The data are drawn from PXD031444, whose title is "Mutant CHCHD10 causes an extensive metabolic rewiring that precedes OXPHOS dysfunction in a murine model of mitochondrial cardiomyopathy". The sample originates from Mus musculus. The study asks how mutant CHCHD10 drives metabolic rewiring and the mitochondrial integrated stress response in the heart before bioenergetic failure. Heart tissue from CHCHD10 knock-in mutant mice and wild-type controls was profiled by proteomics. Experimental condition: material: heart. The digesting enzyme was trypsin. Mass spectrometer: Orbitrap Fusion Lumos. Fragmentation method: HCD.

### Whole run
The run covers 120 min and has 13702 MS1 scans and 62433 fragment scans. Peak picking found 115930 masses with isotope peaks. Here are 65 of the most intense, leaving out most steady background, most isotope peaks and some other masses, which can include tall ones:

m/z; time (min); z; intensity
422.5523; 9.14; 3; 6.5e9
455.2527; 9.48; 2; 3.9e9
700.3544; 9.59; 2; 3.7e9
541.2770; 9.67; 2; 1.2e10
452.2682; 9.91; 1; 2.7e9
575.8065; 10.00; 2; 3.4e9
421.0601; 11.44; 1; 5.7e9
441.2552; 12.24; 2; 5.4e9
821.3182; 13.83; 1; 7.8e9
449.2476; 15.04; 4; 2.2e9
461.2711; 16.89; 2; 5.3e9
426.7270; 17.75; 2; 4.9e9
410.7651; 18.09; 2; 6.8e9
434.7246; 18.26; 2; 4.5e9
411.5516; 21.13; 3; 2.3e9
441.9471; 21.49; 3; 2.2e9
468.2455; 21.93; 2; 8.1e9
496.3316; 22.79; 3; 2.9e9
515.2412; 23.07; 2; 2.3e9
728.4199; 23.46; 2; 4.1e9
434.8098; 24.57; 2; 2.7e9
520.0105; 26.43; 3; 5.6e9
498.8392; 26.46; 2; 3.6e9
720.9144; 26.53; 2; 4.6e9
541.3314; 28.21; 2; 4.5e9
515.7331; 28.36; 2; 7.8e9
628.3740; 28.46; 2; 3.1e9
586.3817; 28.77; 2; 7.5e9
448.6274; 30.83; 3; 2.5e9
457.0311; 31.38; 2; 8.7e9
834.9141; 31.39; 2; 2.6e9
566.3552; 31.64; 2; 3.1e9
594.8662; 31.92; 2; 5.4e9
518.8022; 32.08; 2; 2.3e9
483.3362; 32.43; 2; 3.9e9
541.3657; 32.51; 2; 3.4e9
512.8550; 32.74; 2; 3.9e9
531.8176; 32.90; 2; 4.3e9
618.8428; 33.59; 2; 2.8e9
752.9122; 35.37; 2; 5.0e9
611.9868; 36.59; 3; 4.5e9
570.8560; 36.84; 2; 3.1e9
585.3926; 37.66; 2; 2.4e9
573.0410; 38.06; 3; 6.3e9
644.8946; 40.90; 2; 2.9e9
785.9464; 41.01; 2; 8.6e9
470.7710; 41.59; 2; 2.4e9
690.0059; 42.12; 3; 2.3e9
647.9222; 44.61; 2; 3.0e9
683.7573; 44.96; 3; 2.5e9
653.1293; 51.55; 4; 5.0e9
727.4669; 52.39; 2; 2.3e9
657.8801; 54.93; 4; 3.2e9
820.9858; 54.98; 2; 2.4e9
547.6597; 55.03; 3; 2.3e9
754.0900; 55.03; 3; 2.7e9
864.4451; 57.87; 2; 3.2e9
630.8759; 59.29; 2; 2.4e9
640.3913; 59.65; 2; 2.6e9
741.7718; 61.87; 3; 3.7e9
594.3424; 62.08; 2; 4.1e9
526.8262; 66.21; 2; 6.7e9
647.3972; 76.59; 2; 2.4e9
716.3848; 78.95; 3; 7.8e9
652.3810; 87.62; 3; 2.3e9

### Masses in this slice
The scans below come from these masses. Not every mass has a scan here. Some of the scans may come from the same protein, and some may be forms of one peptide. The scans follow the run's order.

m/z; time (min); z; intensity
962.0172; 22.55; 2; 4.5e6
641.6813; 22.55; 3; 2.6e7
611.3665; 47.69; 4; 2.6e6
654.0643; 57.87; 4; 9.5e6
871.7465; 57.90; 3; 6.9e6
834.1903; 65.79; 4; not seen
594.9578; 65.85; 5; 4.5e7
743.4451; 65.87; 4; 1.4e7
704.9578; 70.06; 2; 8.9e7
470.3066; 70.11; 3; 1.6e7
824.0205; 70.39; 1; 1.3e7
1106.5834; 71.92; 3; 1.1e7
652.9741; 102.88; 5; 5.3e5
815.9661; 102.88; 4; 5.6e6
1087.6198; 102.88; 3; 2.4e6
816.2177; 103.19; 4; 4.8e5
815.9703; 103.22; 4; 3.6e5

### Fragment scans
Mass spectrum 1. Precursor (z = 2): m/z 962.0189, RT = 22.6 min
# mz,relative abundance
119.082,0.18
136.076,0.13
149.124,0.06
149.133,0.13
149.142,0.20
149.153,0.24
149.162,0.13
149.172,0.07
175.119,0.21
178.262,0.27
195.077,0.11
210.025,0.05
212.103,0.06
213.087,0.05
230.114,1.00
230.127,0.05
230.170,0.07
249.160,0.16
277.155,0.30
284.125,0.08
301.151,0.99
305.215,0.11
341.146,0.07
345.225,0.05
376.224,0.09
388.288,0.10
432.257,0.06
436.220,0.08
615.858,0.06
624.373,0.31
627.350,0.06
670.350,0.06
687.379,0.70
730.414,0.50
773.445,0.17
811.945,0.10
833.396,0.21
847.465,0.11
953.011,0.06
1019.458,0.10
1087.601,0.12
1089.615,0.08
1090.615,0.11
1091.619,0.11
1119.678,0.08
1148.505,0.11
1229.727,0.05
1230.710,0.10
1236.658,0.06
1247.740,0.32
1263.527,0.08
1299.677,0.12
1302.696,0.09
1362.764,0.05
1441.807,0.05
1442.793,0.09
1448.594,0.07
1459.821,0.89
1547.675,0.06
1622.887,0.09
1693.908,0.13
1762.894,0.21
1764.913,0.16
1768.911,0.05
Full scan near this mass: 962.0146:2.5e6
Annotated peaks:
y1 +R	175.119
y3 +GL	345.225
y4 +S	432.257
y7 +PGT	687.379
y8 +K(+304.21)	1119.678
y9 +Q	1247.740
y9++	624.373
y10 +D	1362.764
y11 +P	1459.821
y11++	730.414
y12 +Y	1622.887
y12++	811.945
y13 +A	1693.908
y13++	847.465
b2 +TQ	230.114
b3 +A	301.151
b8	1236.658
y7-NH3	670.350
y9-H2O	1229.727
y9-NH3	1230.710
y9-NH3++	615.858
y11-H2O	1441.807
y11-NH3	1442.793
b2-H2O	212.103
b2-NH3	213.087
b3-NH3	284.125
precursor-H2O++	953.011
internal PDQ	341.146
internal PDQK(+304.21)	773.445
imm(Y)	136.076
whole tag	305.215
Suggested sequence: TQAYPDQK(+304.21)PGTSGLR
Confidence in the match: 0.99
Source protein: Phosphoglucomutase-1 (Pgm1, Q9D0F9)

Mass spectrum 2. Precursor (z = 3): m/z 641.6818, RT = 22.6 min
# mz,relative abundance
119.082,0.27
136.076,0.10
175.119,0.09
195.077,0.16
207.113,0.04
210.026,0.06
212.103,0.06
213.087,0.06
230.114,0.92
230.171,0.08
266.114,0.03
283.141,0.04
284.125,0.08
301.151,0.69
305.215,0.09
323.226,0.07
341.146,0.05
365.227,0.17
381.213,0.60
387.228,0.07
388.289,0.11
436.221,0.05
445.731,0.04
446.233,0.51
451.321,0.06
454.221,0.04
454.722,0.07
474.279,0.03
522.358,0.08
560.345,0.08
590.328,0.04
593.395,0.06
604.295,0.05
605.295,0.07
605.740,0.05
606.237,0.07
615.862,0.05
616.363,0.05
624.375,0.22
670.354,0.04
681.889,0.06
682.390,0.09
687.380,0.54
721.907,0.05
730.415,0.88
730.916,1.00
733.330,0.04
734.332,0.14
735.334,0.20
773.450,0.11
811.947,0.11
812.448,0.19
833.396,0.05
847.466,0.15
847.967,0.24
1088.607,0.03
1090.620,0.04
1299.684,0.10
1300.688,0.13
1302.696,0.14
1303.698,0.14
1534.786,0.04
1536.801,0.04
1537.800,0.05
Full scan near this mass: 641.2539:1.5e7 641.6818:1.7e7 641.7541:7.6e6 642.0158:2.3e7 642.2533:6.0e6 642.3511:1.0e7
Same neutral mass as scan 1, in a different charge state and at about the same time. The peaks in common include scan 1's b2, b3, y1, y7, y9++, y11++, y12++ and y13++.
Annotated peaks:
y1 +R	175.119
y6	590.328
y7 +P	687.380
y8++ +K(+304.21)	560.345
y9++ +Q	624.375
y10++ +D	681.889
y11++ +P	730.415
y12++ +Y	811.947
y13++ +A	847.466
b2 +TQ	230.114
b3 +A	301.151
y7-NH3	670.354
y9-NH3++	615.862
y11-NH3++	721.907
b2-H2O	212.103
b2-NH3	213.087
b3-H2O	283.141
b3-NH3	284.125
internal PDQ	341.146
internal PDQK(+304.21)	773.450
imm(Y)	136.076
whole tag	305.215
y9-NH3++ isotope	616.363
y10++ isotope	682.390
y11++ isotope	730.916
y12++ isotope	812.448
y13++ isotope	847.967
Suggested sequence: TQAYPDQK(+304.21)PGTSGLR
Confidence in the match: 0.99
Source protein: Phosphoglucomutase-1 (Pgm1, Q9D0F9)

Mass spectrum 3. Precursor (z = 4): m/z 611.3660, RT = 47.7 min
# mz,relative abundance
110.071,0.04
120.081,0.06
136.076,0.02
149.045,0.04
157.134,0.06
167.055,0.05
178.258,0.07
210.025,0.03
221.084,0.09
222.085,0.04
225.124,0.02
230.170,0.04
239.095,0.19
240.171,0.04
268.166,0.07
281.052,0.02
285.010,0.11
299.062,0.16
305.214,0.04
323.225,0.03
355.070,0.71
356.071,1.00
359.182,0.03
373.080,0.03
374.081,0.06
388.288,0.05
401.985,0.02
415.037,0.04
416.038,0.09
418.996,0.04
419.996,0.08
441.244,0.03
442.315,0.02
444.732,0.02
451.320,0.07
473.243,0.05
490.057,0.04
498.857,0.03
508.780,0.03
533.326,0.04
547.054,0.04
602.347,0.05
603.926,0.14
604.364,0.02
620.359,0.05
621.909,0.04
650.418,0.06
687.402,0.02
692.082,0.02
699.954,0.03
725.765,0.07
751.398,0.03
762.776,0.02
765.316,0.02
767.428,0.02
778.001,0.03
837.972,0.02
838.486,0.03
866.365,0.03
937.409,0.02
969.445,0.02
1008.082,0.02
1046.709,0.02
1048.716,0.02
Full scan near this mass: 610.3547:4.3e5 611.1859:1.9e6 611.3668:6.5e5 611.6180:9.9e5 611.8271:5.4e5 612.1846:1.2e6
Annotated peaks:
y1 +K(+304.21)	451.320
y2++ +K(+304.21)	442.315
y5++ +PYV	621.909
y6++ +G	650.418
y7++ +V	699.954
y9++ +GV	778.001
b2 +(+304.21)-ID	533.326
b3 +A	604.364
b4 +M(+15.99)	751.398
b5++ +H	444.732
b6++ +G	473.243
b4-CH4SO	687.402
imm(H)	110.071
imm(Y)	136.076
whole tag	305.214
Suggested sequence: (+304.21)-IDAM(+15.99)HGVVGPYVK(+304.21)K(+304.21)
Confidence in the match: 0.90
Source protein: Phosphoglucomutase-1 (Pgm1, Q9D0F9)

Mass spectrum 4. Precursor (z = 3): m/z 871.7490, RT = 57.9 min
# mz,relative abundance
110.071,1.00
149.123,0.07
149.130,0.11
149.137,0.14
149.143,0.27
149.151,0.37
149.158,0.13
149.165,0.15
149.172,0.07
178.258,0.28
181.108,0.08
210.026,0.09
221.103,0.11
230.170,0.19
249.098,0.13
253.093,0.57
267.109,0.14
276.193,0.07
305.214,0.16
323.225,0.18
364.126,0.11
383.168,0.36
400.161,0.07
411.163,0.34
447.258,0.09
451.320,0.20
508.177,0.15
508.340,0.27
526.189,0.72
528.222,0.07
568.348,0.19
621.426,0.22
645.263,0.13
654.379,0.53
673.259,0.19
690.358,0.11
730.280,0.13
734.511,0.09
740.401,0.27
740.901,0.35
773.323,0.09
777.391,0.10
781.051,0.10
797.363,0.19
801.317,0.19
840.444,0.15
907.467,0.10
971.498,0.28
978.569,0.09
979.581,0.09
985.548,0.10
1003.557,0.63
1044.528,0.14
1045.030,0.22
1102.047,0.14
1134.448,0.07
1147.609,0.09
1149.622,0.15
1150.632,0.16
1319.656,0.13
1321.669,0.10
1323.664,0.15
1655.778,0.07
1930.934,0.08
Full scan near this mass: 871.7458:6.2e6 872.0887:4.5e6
Annotated peaks:
y1 +K(+304.21)	451.320
y2 +G	508.340
y3 +L	621.426
y4 +I	734.511
y7++ +RNM	568.348
y9++ +GD	654.379
y11++ +GD	740.401
y17++	1044.528
y18++ +D	1102.047
b4	411.163
b5 +D	526.189
b6 +F	673.259
b7 +G	730.280
b8 +A	801.317
b11 +AFD	1134.448
b5-H2O	508.177
a4	383.168
a6	645.263
a8	773.323
internal HDF	400.161
imm(H)	110.071
whole tag	305.214
y11++ isotope	740.901
y17++ isotope	1045.030
Suggested sequence: SGEHDFGAAFDGDGDRNMILGK(+304.21)
Confidence in the match: 0.99
Source protein: Phosphoglucomutase-1 (Pgm1, Q9D0F9)

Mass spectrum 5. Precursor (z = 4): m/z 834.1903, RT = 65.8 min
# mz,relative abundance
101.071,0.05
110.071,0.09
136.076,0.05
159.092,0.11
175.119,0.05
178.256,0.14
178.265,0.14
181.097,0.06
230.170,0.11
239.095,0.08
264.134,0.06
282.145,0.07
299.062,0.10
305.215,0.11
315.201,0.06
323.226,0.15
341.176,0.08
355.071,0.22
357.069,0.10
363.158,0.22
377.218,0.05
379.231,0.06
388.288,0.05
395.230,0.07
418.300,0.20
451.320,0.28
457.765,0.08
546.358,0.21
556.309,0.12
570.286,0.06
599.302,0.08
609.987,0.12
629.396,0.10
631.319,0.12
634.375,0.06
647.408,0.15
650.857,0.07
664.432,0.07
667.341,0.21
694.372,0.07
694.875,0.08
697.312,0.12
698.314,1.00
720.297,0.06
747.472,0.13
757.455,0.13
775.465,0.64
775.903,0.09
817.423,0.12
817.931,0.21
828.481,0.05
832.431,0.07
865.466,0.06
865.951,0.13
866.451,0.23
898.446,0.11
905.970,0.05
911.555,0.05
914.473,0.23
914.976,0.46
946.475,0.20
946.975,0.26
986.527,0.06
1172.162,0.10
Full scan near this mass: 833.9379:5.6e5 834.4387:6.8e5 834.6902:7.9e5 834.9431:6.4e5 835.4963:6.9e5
Annotated peaks:
y1 +K(+304.21)	451.320
y4++ +C(+57.02)FR	457.765
y8++	650.857
y9++ +S	694.372
y10++ +Y	775.903
y13++ +PPM(+15.99)	946.475
y13+++	631.319
b1 +(+304.21)-L	418.300
b2 +Q	546.358
b3 +T	647.408
b4 +Q	775.465
y13-CH4SO++	914.473
b3-H2O	629.396
b4-H2O	757.455
a4	747.472
internal PPS-H2O	264.134
internal PPS	282.145
internal PPSL	395.230
internal PSLSGQ	570.286
imm(Q)	101.071
imm(Y)	136.076
whole tag	305.215
y9++ isotope	694.875
y13-CH4SO++ isotope	914.976
y13++ isotope	946.975
Suggested sequence: (+304.21)-LQTQPPSLSGQPPM(+15.99)YSGTLDC(+57.02)FRK(+304.21) picked at isotope +1
Confidence in the match: 0.70
Other contenders: (+304.21)-LQTQPPSLSGQPP(+15.99)MYSGTLDC(+57.02)FRK(+304.21) picked at isotope +1 (0.10); (+304.21)-LQTQPPSLSGQP(+15.99)PMYSGTLDC(+57.02)FRK(+304.21) picked at isotope +1 (0.10)
The site of the modification is ambiguous.
Source protein: Mitochondrial carnitine/acylcarnitine carrier protein (Slc25a20, Q9Z2Z6)

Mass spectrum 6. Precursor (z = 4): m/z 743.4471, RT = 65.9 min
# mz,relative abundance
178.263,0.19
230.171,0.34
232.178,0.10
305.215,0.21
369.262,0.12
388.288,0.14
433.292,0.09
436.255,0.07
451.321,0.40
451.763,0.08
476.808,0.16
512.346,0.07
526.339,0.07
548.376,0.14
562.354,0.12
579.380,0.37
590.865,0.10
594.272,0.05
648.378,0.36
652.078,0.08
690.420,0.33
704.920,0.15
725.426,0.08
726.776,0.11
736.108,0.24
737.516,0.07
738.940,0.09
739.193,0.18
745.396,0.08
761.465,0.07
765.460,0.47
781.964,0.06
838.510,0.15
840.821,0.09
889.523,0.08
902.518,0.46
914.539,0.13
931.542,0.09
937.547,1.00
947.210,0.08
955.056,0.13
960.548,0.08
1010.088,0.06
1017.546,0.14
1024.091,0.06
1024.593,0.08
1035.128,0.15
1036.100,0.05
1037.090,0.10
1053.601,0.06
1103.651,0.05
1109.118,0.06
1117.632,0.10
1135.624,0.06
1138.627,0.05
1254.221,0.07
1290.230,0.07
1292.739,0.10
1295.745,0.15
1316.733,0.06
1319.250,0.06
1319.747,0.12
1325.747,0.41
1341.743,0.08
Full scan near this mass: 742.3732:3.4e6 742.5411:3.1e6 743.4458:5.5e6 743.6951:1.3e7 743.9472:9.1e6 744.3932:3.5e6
Annotated peaks:
y1 +K(+304.21)	451.321
y2 +Q	579.380
y3 +W	765.460
y4 +H	902.518
y4++	451.763
y5 +D	1017.546
y6++ +K(+304.21)	725.426
y7++ +L	781.964
y8++ +I	838.510
y10++ +ED	960.548
y11++ +V	1010.088
y12++ +S	1053.601
y13++ +Q	1117.632
b1 +(+304.21)-K(+304.21)	737.516
b1++	369.262
b2++ +Q	433.292
b3++ +S	476.808
b4++ +V	526.339
b5++ +E	590.865
b6 +D	1295.745
b6++	648.378
b7++ +I	704.920
b8++ +L	761.465
b9+++ +K(+304.21)	652.078
b10++ +D	1035.128
b10+++	690.420
b11++ +H	1103.651
b11+++	736.108
b13+++ +WQ	840.821
y2-NH3	562.354
y13-NH3++	1109.118
precursor-H2O++++	738.940
precursor-NH3++++	739.193
whole tag	305.215
Suggested sequence: (+304.21)-K(+304.21)QSVEDILK(+304.21)DHWQK(+304.21)
Confidence in the match: 0.99
Source protein: Phosphoglucomutase-1 (Pgm1, Q9D0F9)

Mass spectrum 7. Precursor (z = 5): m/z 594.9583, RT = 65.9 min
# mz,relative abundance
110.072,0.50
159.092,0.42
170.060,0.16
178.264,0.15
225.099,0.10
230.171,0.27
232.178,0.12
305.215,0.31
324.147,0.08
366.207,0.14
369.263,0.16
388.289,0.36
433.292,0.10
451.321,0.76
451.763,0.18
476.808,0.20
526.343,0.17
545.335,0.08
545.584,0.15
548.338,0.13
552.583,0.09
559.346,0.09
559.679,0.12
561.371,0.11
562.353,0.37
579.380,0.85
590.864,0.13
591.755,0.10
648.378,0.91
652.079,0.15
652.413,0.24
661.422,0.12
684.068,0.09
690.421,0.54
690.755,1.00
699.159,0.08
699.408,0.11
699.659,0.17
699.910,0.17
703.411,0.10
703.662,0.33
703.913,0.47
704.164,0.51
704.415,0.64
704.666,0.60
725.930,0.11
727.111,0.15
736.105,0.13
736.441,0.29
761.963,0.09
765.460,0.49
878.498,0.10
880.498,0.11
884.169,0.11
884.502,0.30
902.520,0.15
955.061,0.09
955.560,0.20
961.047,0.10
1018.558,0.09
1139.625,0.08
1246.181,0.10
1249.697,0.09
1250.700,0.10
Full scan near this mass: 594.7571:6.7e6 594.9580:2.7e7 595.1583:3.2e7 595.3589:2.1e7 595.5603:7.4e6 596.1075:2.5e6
Same neutral mass as scan 6, at another charge and at about the same time. The peaks in common include that scan's b9+++, b10+++, b11+++, y1, y2, y3, y4 and y4++.
Annotated peaks:
y1 +K(+304.21)	451.321
y2 +Q	579.380
y3 +W	765.460
y4 +H	902.520
y4++	451.763
y8+++	559.346
b1++ +(+304.21)-K(+304.21)	369.263
b2++ +Q	433.292
b3++ +S	476.808
b4++ +V	526.343
b5++ +E	590.864
b6++ +D	648.378
b9+++ +ILK(+304.21)	652.079
b10+++ +D	690.421
b11+++ +H	736.105
y2-H2O	561.371
y2-NH3	562.353
internal HW	324.147
internal K(+304.21)D	548.338
internal LK(+304.21)D	661.422
imm(H)	110.072
imm(W)	159.092
whole tag	305.215
y8+++ isotope	559.679
b9+++ isotope	652.413
b10+++ isotope	690.755
b11+++ isotope	736.441
Suggested sequence: (+304.21)-K(+304.21)QSVEDILK(+304.21)DHWQK(+304.21)
Confidence in the match: 0.99
Source protein: Phosphoglucomutase-1 (Pgm1, Q9D0F9)

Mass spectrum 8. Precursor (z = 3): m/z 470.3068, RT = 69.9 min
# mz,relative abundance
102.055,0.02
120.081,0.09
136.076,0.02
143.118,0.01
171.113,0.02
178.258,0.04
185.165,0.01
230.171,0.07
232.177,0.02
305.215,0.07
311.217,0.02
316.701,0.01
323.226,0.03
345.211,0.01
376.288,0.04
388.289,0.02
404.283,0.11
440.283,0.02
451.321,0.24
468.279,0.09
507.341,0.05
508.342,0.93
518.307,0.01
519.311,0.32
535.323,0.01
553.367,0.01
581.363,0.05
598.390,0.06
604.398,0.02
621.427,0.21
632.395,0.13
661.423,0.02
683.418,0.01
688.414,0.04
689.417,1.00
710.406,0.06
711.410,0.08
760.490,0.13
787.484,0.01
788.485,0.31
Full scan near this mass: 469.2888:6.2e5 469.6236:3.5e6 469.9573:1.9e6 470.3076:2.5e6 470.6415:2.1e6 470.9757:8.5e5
Annotated peaks:
y1 +K(+304.21)	451.321
y2 +G	508.342
y3 +L	621.427
y3++	311.217
b1 +(+304.21)-V	404.283
b2 +D	519.311
b3 +L	632.395
b4 +G	689.417
b5 +V	788.485
y5-NH3	760.490
a1	376.288
a3	604.398
a4	661.423
internal LG-CO	143.118
internal LG	171.113
whole tag	305.215
Suggested sequence: (+304.21)-VDLGVLGK(+304.21)
Confidence in the match: 0.99
Source protein: Phosphoglucomutase-1 (Pgm1, Q9D0F9)

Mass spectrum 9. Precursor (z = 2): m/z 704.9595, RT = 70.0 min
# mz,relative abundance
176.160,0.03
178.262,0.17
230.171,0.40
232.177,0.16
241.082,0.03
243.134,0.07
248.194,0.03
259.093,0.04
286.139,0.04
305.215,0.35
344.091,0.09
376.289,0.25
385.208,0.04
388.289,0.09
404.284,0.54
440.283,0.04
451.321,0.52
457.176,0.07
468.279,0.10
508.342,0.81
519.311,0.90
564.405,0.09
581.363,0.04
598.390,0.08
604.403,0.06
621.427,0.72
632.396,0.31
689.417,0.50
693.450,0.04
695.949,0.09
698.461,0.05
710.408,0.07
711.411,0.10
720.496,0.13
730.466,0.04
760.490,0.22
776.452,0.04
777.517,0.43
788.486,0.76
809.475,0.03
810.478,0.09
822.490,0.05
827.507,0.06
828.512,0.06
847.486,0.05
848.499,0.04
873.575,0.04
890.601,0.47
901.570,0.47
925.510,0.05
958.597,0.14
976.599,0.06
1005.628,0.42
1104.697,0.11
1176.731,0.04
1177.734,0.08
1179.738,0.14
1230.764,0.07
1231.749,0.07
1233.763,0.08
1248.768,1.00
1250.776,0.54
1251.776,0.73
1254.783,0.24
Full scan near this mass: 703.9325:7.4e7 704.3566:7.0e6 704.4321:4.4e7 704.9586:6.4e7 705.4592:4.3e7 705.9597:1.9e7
Same neutral mass as scan 8, at another charge and at about the same time. The peaks in common include scan 8's b1, b2, b3, b4, b5, y1, y2 and y3.
Annotated peaks:
y1 +K(+304.21)	451.321
y2 +G	508.342
y3 +L	621.427
y4 +V	720.496
y5 +G	777.517
y6 +L	890.601
y7 +D	1005.628
b1 +(+304.21)-V	404.284
b2 +D	519.311
b3 +L	632.396
b4 +G	689.417
b5 +V	788.486
b6 +L	901.570
b7 +G	958.597
y5-NH3	760.490
y6-NH3	873.575
a1	376.289
a3	604.403
precursor-H2O++	695.949
internal DLG	286.139
internal DLGV	385.208
whole tag	305.215
Suggested sequence: (+304.21)-VDLGVLGK(+304.21)
Confidence in the match: 0.99
Source protein: Phosphoglucomutase-1 (Pgm1, Q9D0F9)

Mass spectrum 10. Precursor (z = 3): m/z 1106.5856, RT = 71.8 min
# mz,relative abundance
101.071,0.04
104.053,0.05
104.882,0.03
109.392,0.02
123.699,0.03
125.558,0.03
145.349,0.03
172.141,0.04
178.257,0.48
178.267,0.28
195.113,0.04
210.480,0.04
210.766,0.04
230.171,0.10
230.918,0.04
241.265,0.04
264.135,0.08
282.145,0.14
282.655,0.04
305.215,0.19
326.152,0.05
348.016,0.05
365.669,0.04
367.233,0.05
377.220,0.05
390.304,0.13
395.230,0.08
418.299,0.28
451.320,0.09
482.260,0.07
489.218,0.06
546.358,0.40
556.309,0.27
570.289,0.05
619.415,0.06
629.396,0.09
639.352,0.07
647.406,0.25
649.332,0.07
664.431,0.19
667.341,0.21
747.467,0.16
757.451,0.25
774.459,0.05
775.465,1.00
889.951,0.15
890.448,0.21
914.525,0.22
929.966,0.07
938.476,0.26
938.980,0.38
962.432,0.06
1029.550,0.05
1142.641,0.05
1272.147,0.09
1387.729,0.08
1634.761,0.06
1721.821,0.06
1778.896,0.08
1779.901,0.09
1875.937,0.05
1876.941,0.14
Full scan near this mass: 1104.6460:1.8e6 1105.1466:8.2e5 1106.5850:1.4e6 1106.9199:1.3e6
Annotated peaks:
y1 +K(+304.21)	451.320
y4 +C(+57.02)FR	914.525
y5 +D	1029.550
y6 +L	1142.641
y9 +SGT	1387.729
y12 +PMY	1778.896
y12++	889.951
y13 +P	1875.937
y13++	938.476
b1 +(+304.21)-L	418.299
b2 +Q	546.358
b3 +T	647.406
b4 +Q	775.465
y13-NH3++	929.966
b3-H2O	629.396
b4-H2O	757.451
a1	390.304
a3	619.415
a4	747.467
internal PP	195.113
internal PPS-H2O	264.135
internal PPS	282.145
internal PPM	326.152
internal PPSL	395.230
internal PPSLS	482.260
internal PPMY	489.218
internal PSLSGQ	570.289
imm(Q)	101.071
imm(M)	104.053
whole tag	305.215
y12++ isotope	890.448
y13++ isotope	938.980
y12 isotope	1779.901
y13 isotope	1876.941
Suggested sequence: (+304.21)-LQTQPPSLSGQPPMYSGTLDC(+57.02)FRK(+304.21) picked at isotope +1
Confidence in the match: 0.90
Source protein: Mitochondrial carnitine/acylcarnitine carrier protein (Slc25a20, Q9Z2Z6)

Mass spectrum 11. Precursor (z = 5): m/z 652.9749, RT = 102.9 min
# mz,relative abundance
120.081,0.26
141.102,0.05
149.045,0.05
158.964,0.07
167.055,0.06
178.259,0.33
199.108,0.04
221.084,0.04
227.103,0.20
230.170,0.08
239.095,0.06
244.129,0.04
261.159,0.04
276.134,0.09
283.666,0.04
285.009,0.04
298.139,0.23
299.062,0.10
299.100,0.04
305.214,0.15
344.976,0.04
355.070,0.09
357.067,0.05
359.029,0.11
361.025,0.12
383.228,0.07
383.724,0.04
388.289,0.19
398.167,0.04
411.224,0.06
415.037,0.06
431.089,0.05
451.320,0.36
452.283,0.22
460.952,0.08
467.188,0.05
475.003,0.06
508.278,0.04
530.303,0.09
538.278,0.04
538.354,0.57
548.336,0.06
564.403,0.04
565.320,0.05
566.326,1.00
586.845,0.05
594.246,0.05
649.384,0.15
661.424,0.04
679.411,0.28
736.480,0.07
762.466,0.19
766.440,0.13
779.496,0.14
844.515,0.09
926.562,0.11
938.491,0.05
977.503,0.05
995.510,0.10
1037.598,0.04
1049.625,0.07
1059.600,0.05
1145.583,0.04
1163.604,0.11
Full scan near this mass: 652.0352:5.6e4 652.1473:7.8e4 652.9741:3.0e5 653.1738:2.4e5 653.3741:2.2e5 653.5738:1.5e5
Annotated peaks:
y1 +K(+304.21)	451.320
y2 +S	538.354
y4 +QI	779.496
y5 +F	926.562
y7++ +K(+304.21)I	736.480
y9++ +TD	844.515
y13++	1049.625
b1 +(+304.21)-F	452.283
b2 +N	566.326
b3 +I	679.411
b4 +S	766.440
b6 +N(+0.98)G	938.491
b7 +G	995.510
b9 +PA	1163.604
y4-NH3	762.466
b7-H2O	977.503
b9-H2O	1145.583
internal PE-CO	199.108
internal PE	227.103
internal IF	261.159
internal FQ	276.134
internal APE	298.139
internal PEAI	411.224
internal DK(+304.21)	548.336
internal TDK(+304.21)	649.384
internal DK(+304.21)I	661.424
imm(F)	120.081
whole tag	305.214
Suggested sequence: (+304.21)-FNISN(+0.98)GGPAPEAITDK(+304.21)IFQISK(+304.21)
Confidence in the match: 0.95
Source protein: Phosphoglucomutase-1 (Pgm1, Q9D0F9)

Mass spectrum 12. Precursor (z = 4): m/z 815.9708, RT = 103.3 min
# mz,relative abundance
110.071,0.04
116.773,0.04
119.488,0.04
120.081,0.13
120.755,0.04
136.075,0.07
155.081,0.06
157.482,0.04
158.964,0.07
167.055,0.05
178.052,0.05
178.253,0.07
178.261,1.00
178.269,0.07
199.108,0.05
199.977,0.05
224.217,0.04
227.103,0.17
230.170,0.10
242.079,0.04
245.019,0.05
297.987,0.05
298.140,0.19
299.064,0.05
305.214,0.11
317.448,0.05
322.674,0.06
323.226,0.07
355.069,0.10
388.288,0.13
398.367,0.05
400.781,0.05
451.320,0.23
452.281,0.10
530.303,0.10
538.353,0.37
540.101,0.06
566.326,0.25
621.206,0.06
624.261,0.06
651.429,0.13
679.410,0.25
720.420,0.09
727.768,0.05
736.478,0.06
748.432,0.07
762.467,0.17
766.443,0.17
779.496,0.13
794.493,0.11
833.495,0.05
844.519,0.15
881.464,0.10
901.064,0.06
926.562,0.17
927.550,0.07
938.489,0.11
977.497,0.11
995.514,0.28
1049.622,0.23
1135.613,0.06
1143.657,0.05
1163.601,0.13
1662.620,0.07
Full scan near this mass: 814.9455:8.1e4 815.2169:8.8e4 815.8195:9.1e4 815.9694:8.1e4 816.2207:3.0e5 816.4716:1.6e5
Same neutral mass as scan 11, at another charge and at about the same time. Recurring here: that scan's b9, y1, y2, y4, y5, y7++, y9++ and y13++.
Annotated peaks:
y1 +K(+304.21)	451.320
y2 +S	538.353
y3 +I	651.429
y4 +Q	779.496
y5 +F	926.562
y7++ +K(+304.21)I	736.478
y9++ +TD	844.519
y10++ +I	901.064
y13++ +PEA	1049.622
b1 +(+304.21)-F	452.281
b2 +N	566.326
b3 +I	679.410
b4 +S	766.443
b5 +N(+0.98)	881.464
b6 +G	938.489
b7 +G	995.514
b9 +PA	1163.601
y4-NH3	762.467
b4-H2O	748.432
b7-H2O	977.497
a9	1135.613
internal GP	155.081
internal PE-CO	199.108
internal PE	227.103
internal APE	298.140
imm(F)	120.081
whole tag	305.214
Suggested sequence: (+304.21)-FNISN(+0.98)GGPAPEAITDK(+304.21)IFQISK(+304.21)
Confidence in the match: 0.90
Source protein: Phosphoglucomutase-1 (Pgm1, Q9D0F9)

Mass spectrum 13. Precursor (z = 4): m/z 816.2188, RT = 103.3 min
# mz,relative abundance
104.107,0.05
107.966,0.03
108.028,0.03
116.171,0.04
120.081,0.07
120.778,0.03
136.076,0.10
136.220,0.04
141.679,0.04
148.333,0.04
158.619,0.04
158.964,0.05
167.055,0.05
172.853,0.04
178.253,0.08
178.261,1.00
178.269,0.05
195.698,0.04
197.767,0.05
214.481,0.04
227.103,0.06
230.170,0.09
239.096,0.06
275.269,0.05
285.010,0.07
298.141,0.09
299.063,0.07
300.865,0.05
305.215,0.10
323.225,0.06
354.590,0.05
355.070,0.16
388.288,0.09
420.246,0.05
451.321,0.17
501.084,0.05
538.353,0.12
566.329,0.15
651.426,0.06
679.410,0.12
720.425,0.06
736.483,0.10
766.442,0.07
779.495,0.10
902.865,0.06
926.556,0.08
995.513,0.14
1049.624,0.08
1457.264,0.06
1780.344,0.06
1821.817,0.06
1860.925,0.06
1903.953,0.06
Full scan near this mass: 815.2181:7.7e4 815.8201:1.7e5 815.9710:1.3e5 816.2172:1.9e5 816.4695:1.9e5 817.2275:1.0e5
Annotated peaks:
y1 +K(+304.21)	451.321
y2 +S	538.353
y4 +QI	779.495
y5 +F	926.556
y7++ +K(+304.21)I	736.483
y13++	1049.624
b2 +(+304.21)-FN	566.329
b3 +I	679.410
b4 +S	766.442
b7 +N(+0.98)GG	995.513
internal APE	298.141
imm(F)	120.081
whole tag	305.215
Suggested sequence: (+304.21)-FNISN(+0.98)GGPAPEAITDK(+304.21)IFQISK(+304.21) picked at isotope +1
Confidence in the match: 0.90
Source protein: Phosphoglucomutase-1 (Pgm1, Q9D0F9)

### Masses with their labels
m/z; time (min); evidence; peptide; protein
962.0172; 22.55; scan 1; TQAYPDQK(+304.21)PGTSGLR; Pgm1
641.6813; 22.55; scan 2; TQAYPDQK(+304.21)PGTSGLR; Pgm1
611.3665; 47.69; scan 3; (+304.21)-IDAM(+15.99)HGVVGPYVK(+304.21)K(+304.21); Pgm1
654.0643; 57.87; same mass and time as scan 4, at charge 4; SGEHDFGAAFDGDGDRNMILGK(+304.21); Pgm1
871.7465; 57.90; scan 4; SGEHDFGAAFDGDGDRNMILGK(+304.21); Pgm1
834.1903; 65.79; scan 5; (+304.21)-LQTQPPSLSGQPPM(+15.99)YSGTLDC(+57.02)FRK(+304.21) picked at isotope +1 (site uncertain); Slc25a20
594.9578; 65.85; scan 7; (+304.21)-K(+304.21)QSVEDILK(+304.21)DHWQK(+304.21); Pgm1
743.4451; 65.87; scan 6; (+304.21)-K(+304.21)QSVEDILK(+304.21)DHWQK(+304.21); Pgm1
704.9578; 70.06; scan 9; (+304.21)-VDLGVLGK(+304.21); Pgm1
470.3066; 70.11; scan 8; (+304.21)-VDLGVLGK(+304.21); Pgm1
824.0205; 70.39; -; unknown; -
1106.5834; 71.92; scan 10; (+304.21)-LQTQPPSLSGQPPMYSGTLDC(+57.02)FRK(+304.21) picked at isotope +1; Slc25a20
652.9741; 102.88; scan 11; (+304.21)-FNISN(+0.98)GGPAPEAITDK(+304.21)IFQISK(+304.21); Pgm1
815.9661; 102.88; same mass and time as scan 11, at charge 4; (+304.21)-FNISN(+0.98)GGPAPEAITDK(+304.21)IFQISK(+304.21); Pgm1
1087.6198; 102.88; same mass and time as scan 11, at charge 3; (+304.21)-FNISN(+0.98)GGPAPEAITDK(+304.21)IFQISK(+304.21); Pgm1
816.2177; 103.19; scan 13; (+304.21)-FNISN(+0.98)GGPAPEAITDK(+304.21)IFQISK(+304.21) picked at isotope +1; Pgm1
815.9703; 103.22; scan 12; (+304.21)-FNISN(+0.98)GGPAPEAITDK(+304.21)IFQISK(+304.21); Pgm1

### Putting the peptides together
- Scans 1, 2, 3, 4, 6, 7, 8, 9, 11, 12 and 13: 6 peptides of Phosphoglucomutase-1 (Pgm1, Q9D0F9). These scans cover residues 9-23, 131-152, 165-172, 222-235, 278-299 and 406-419 of its 562 residues.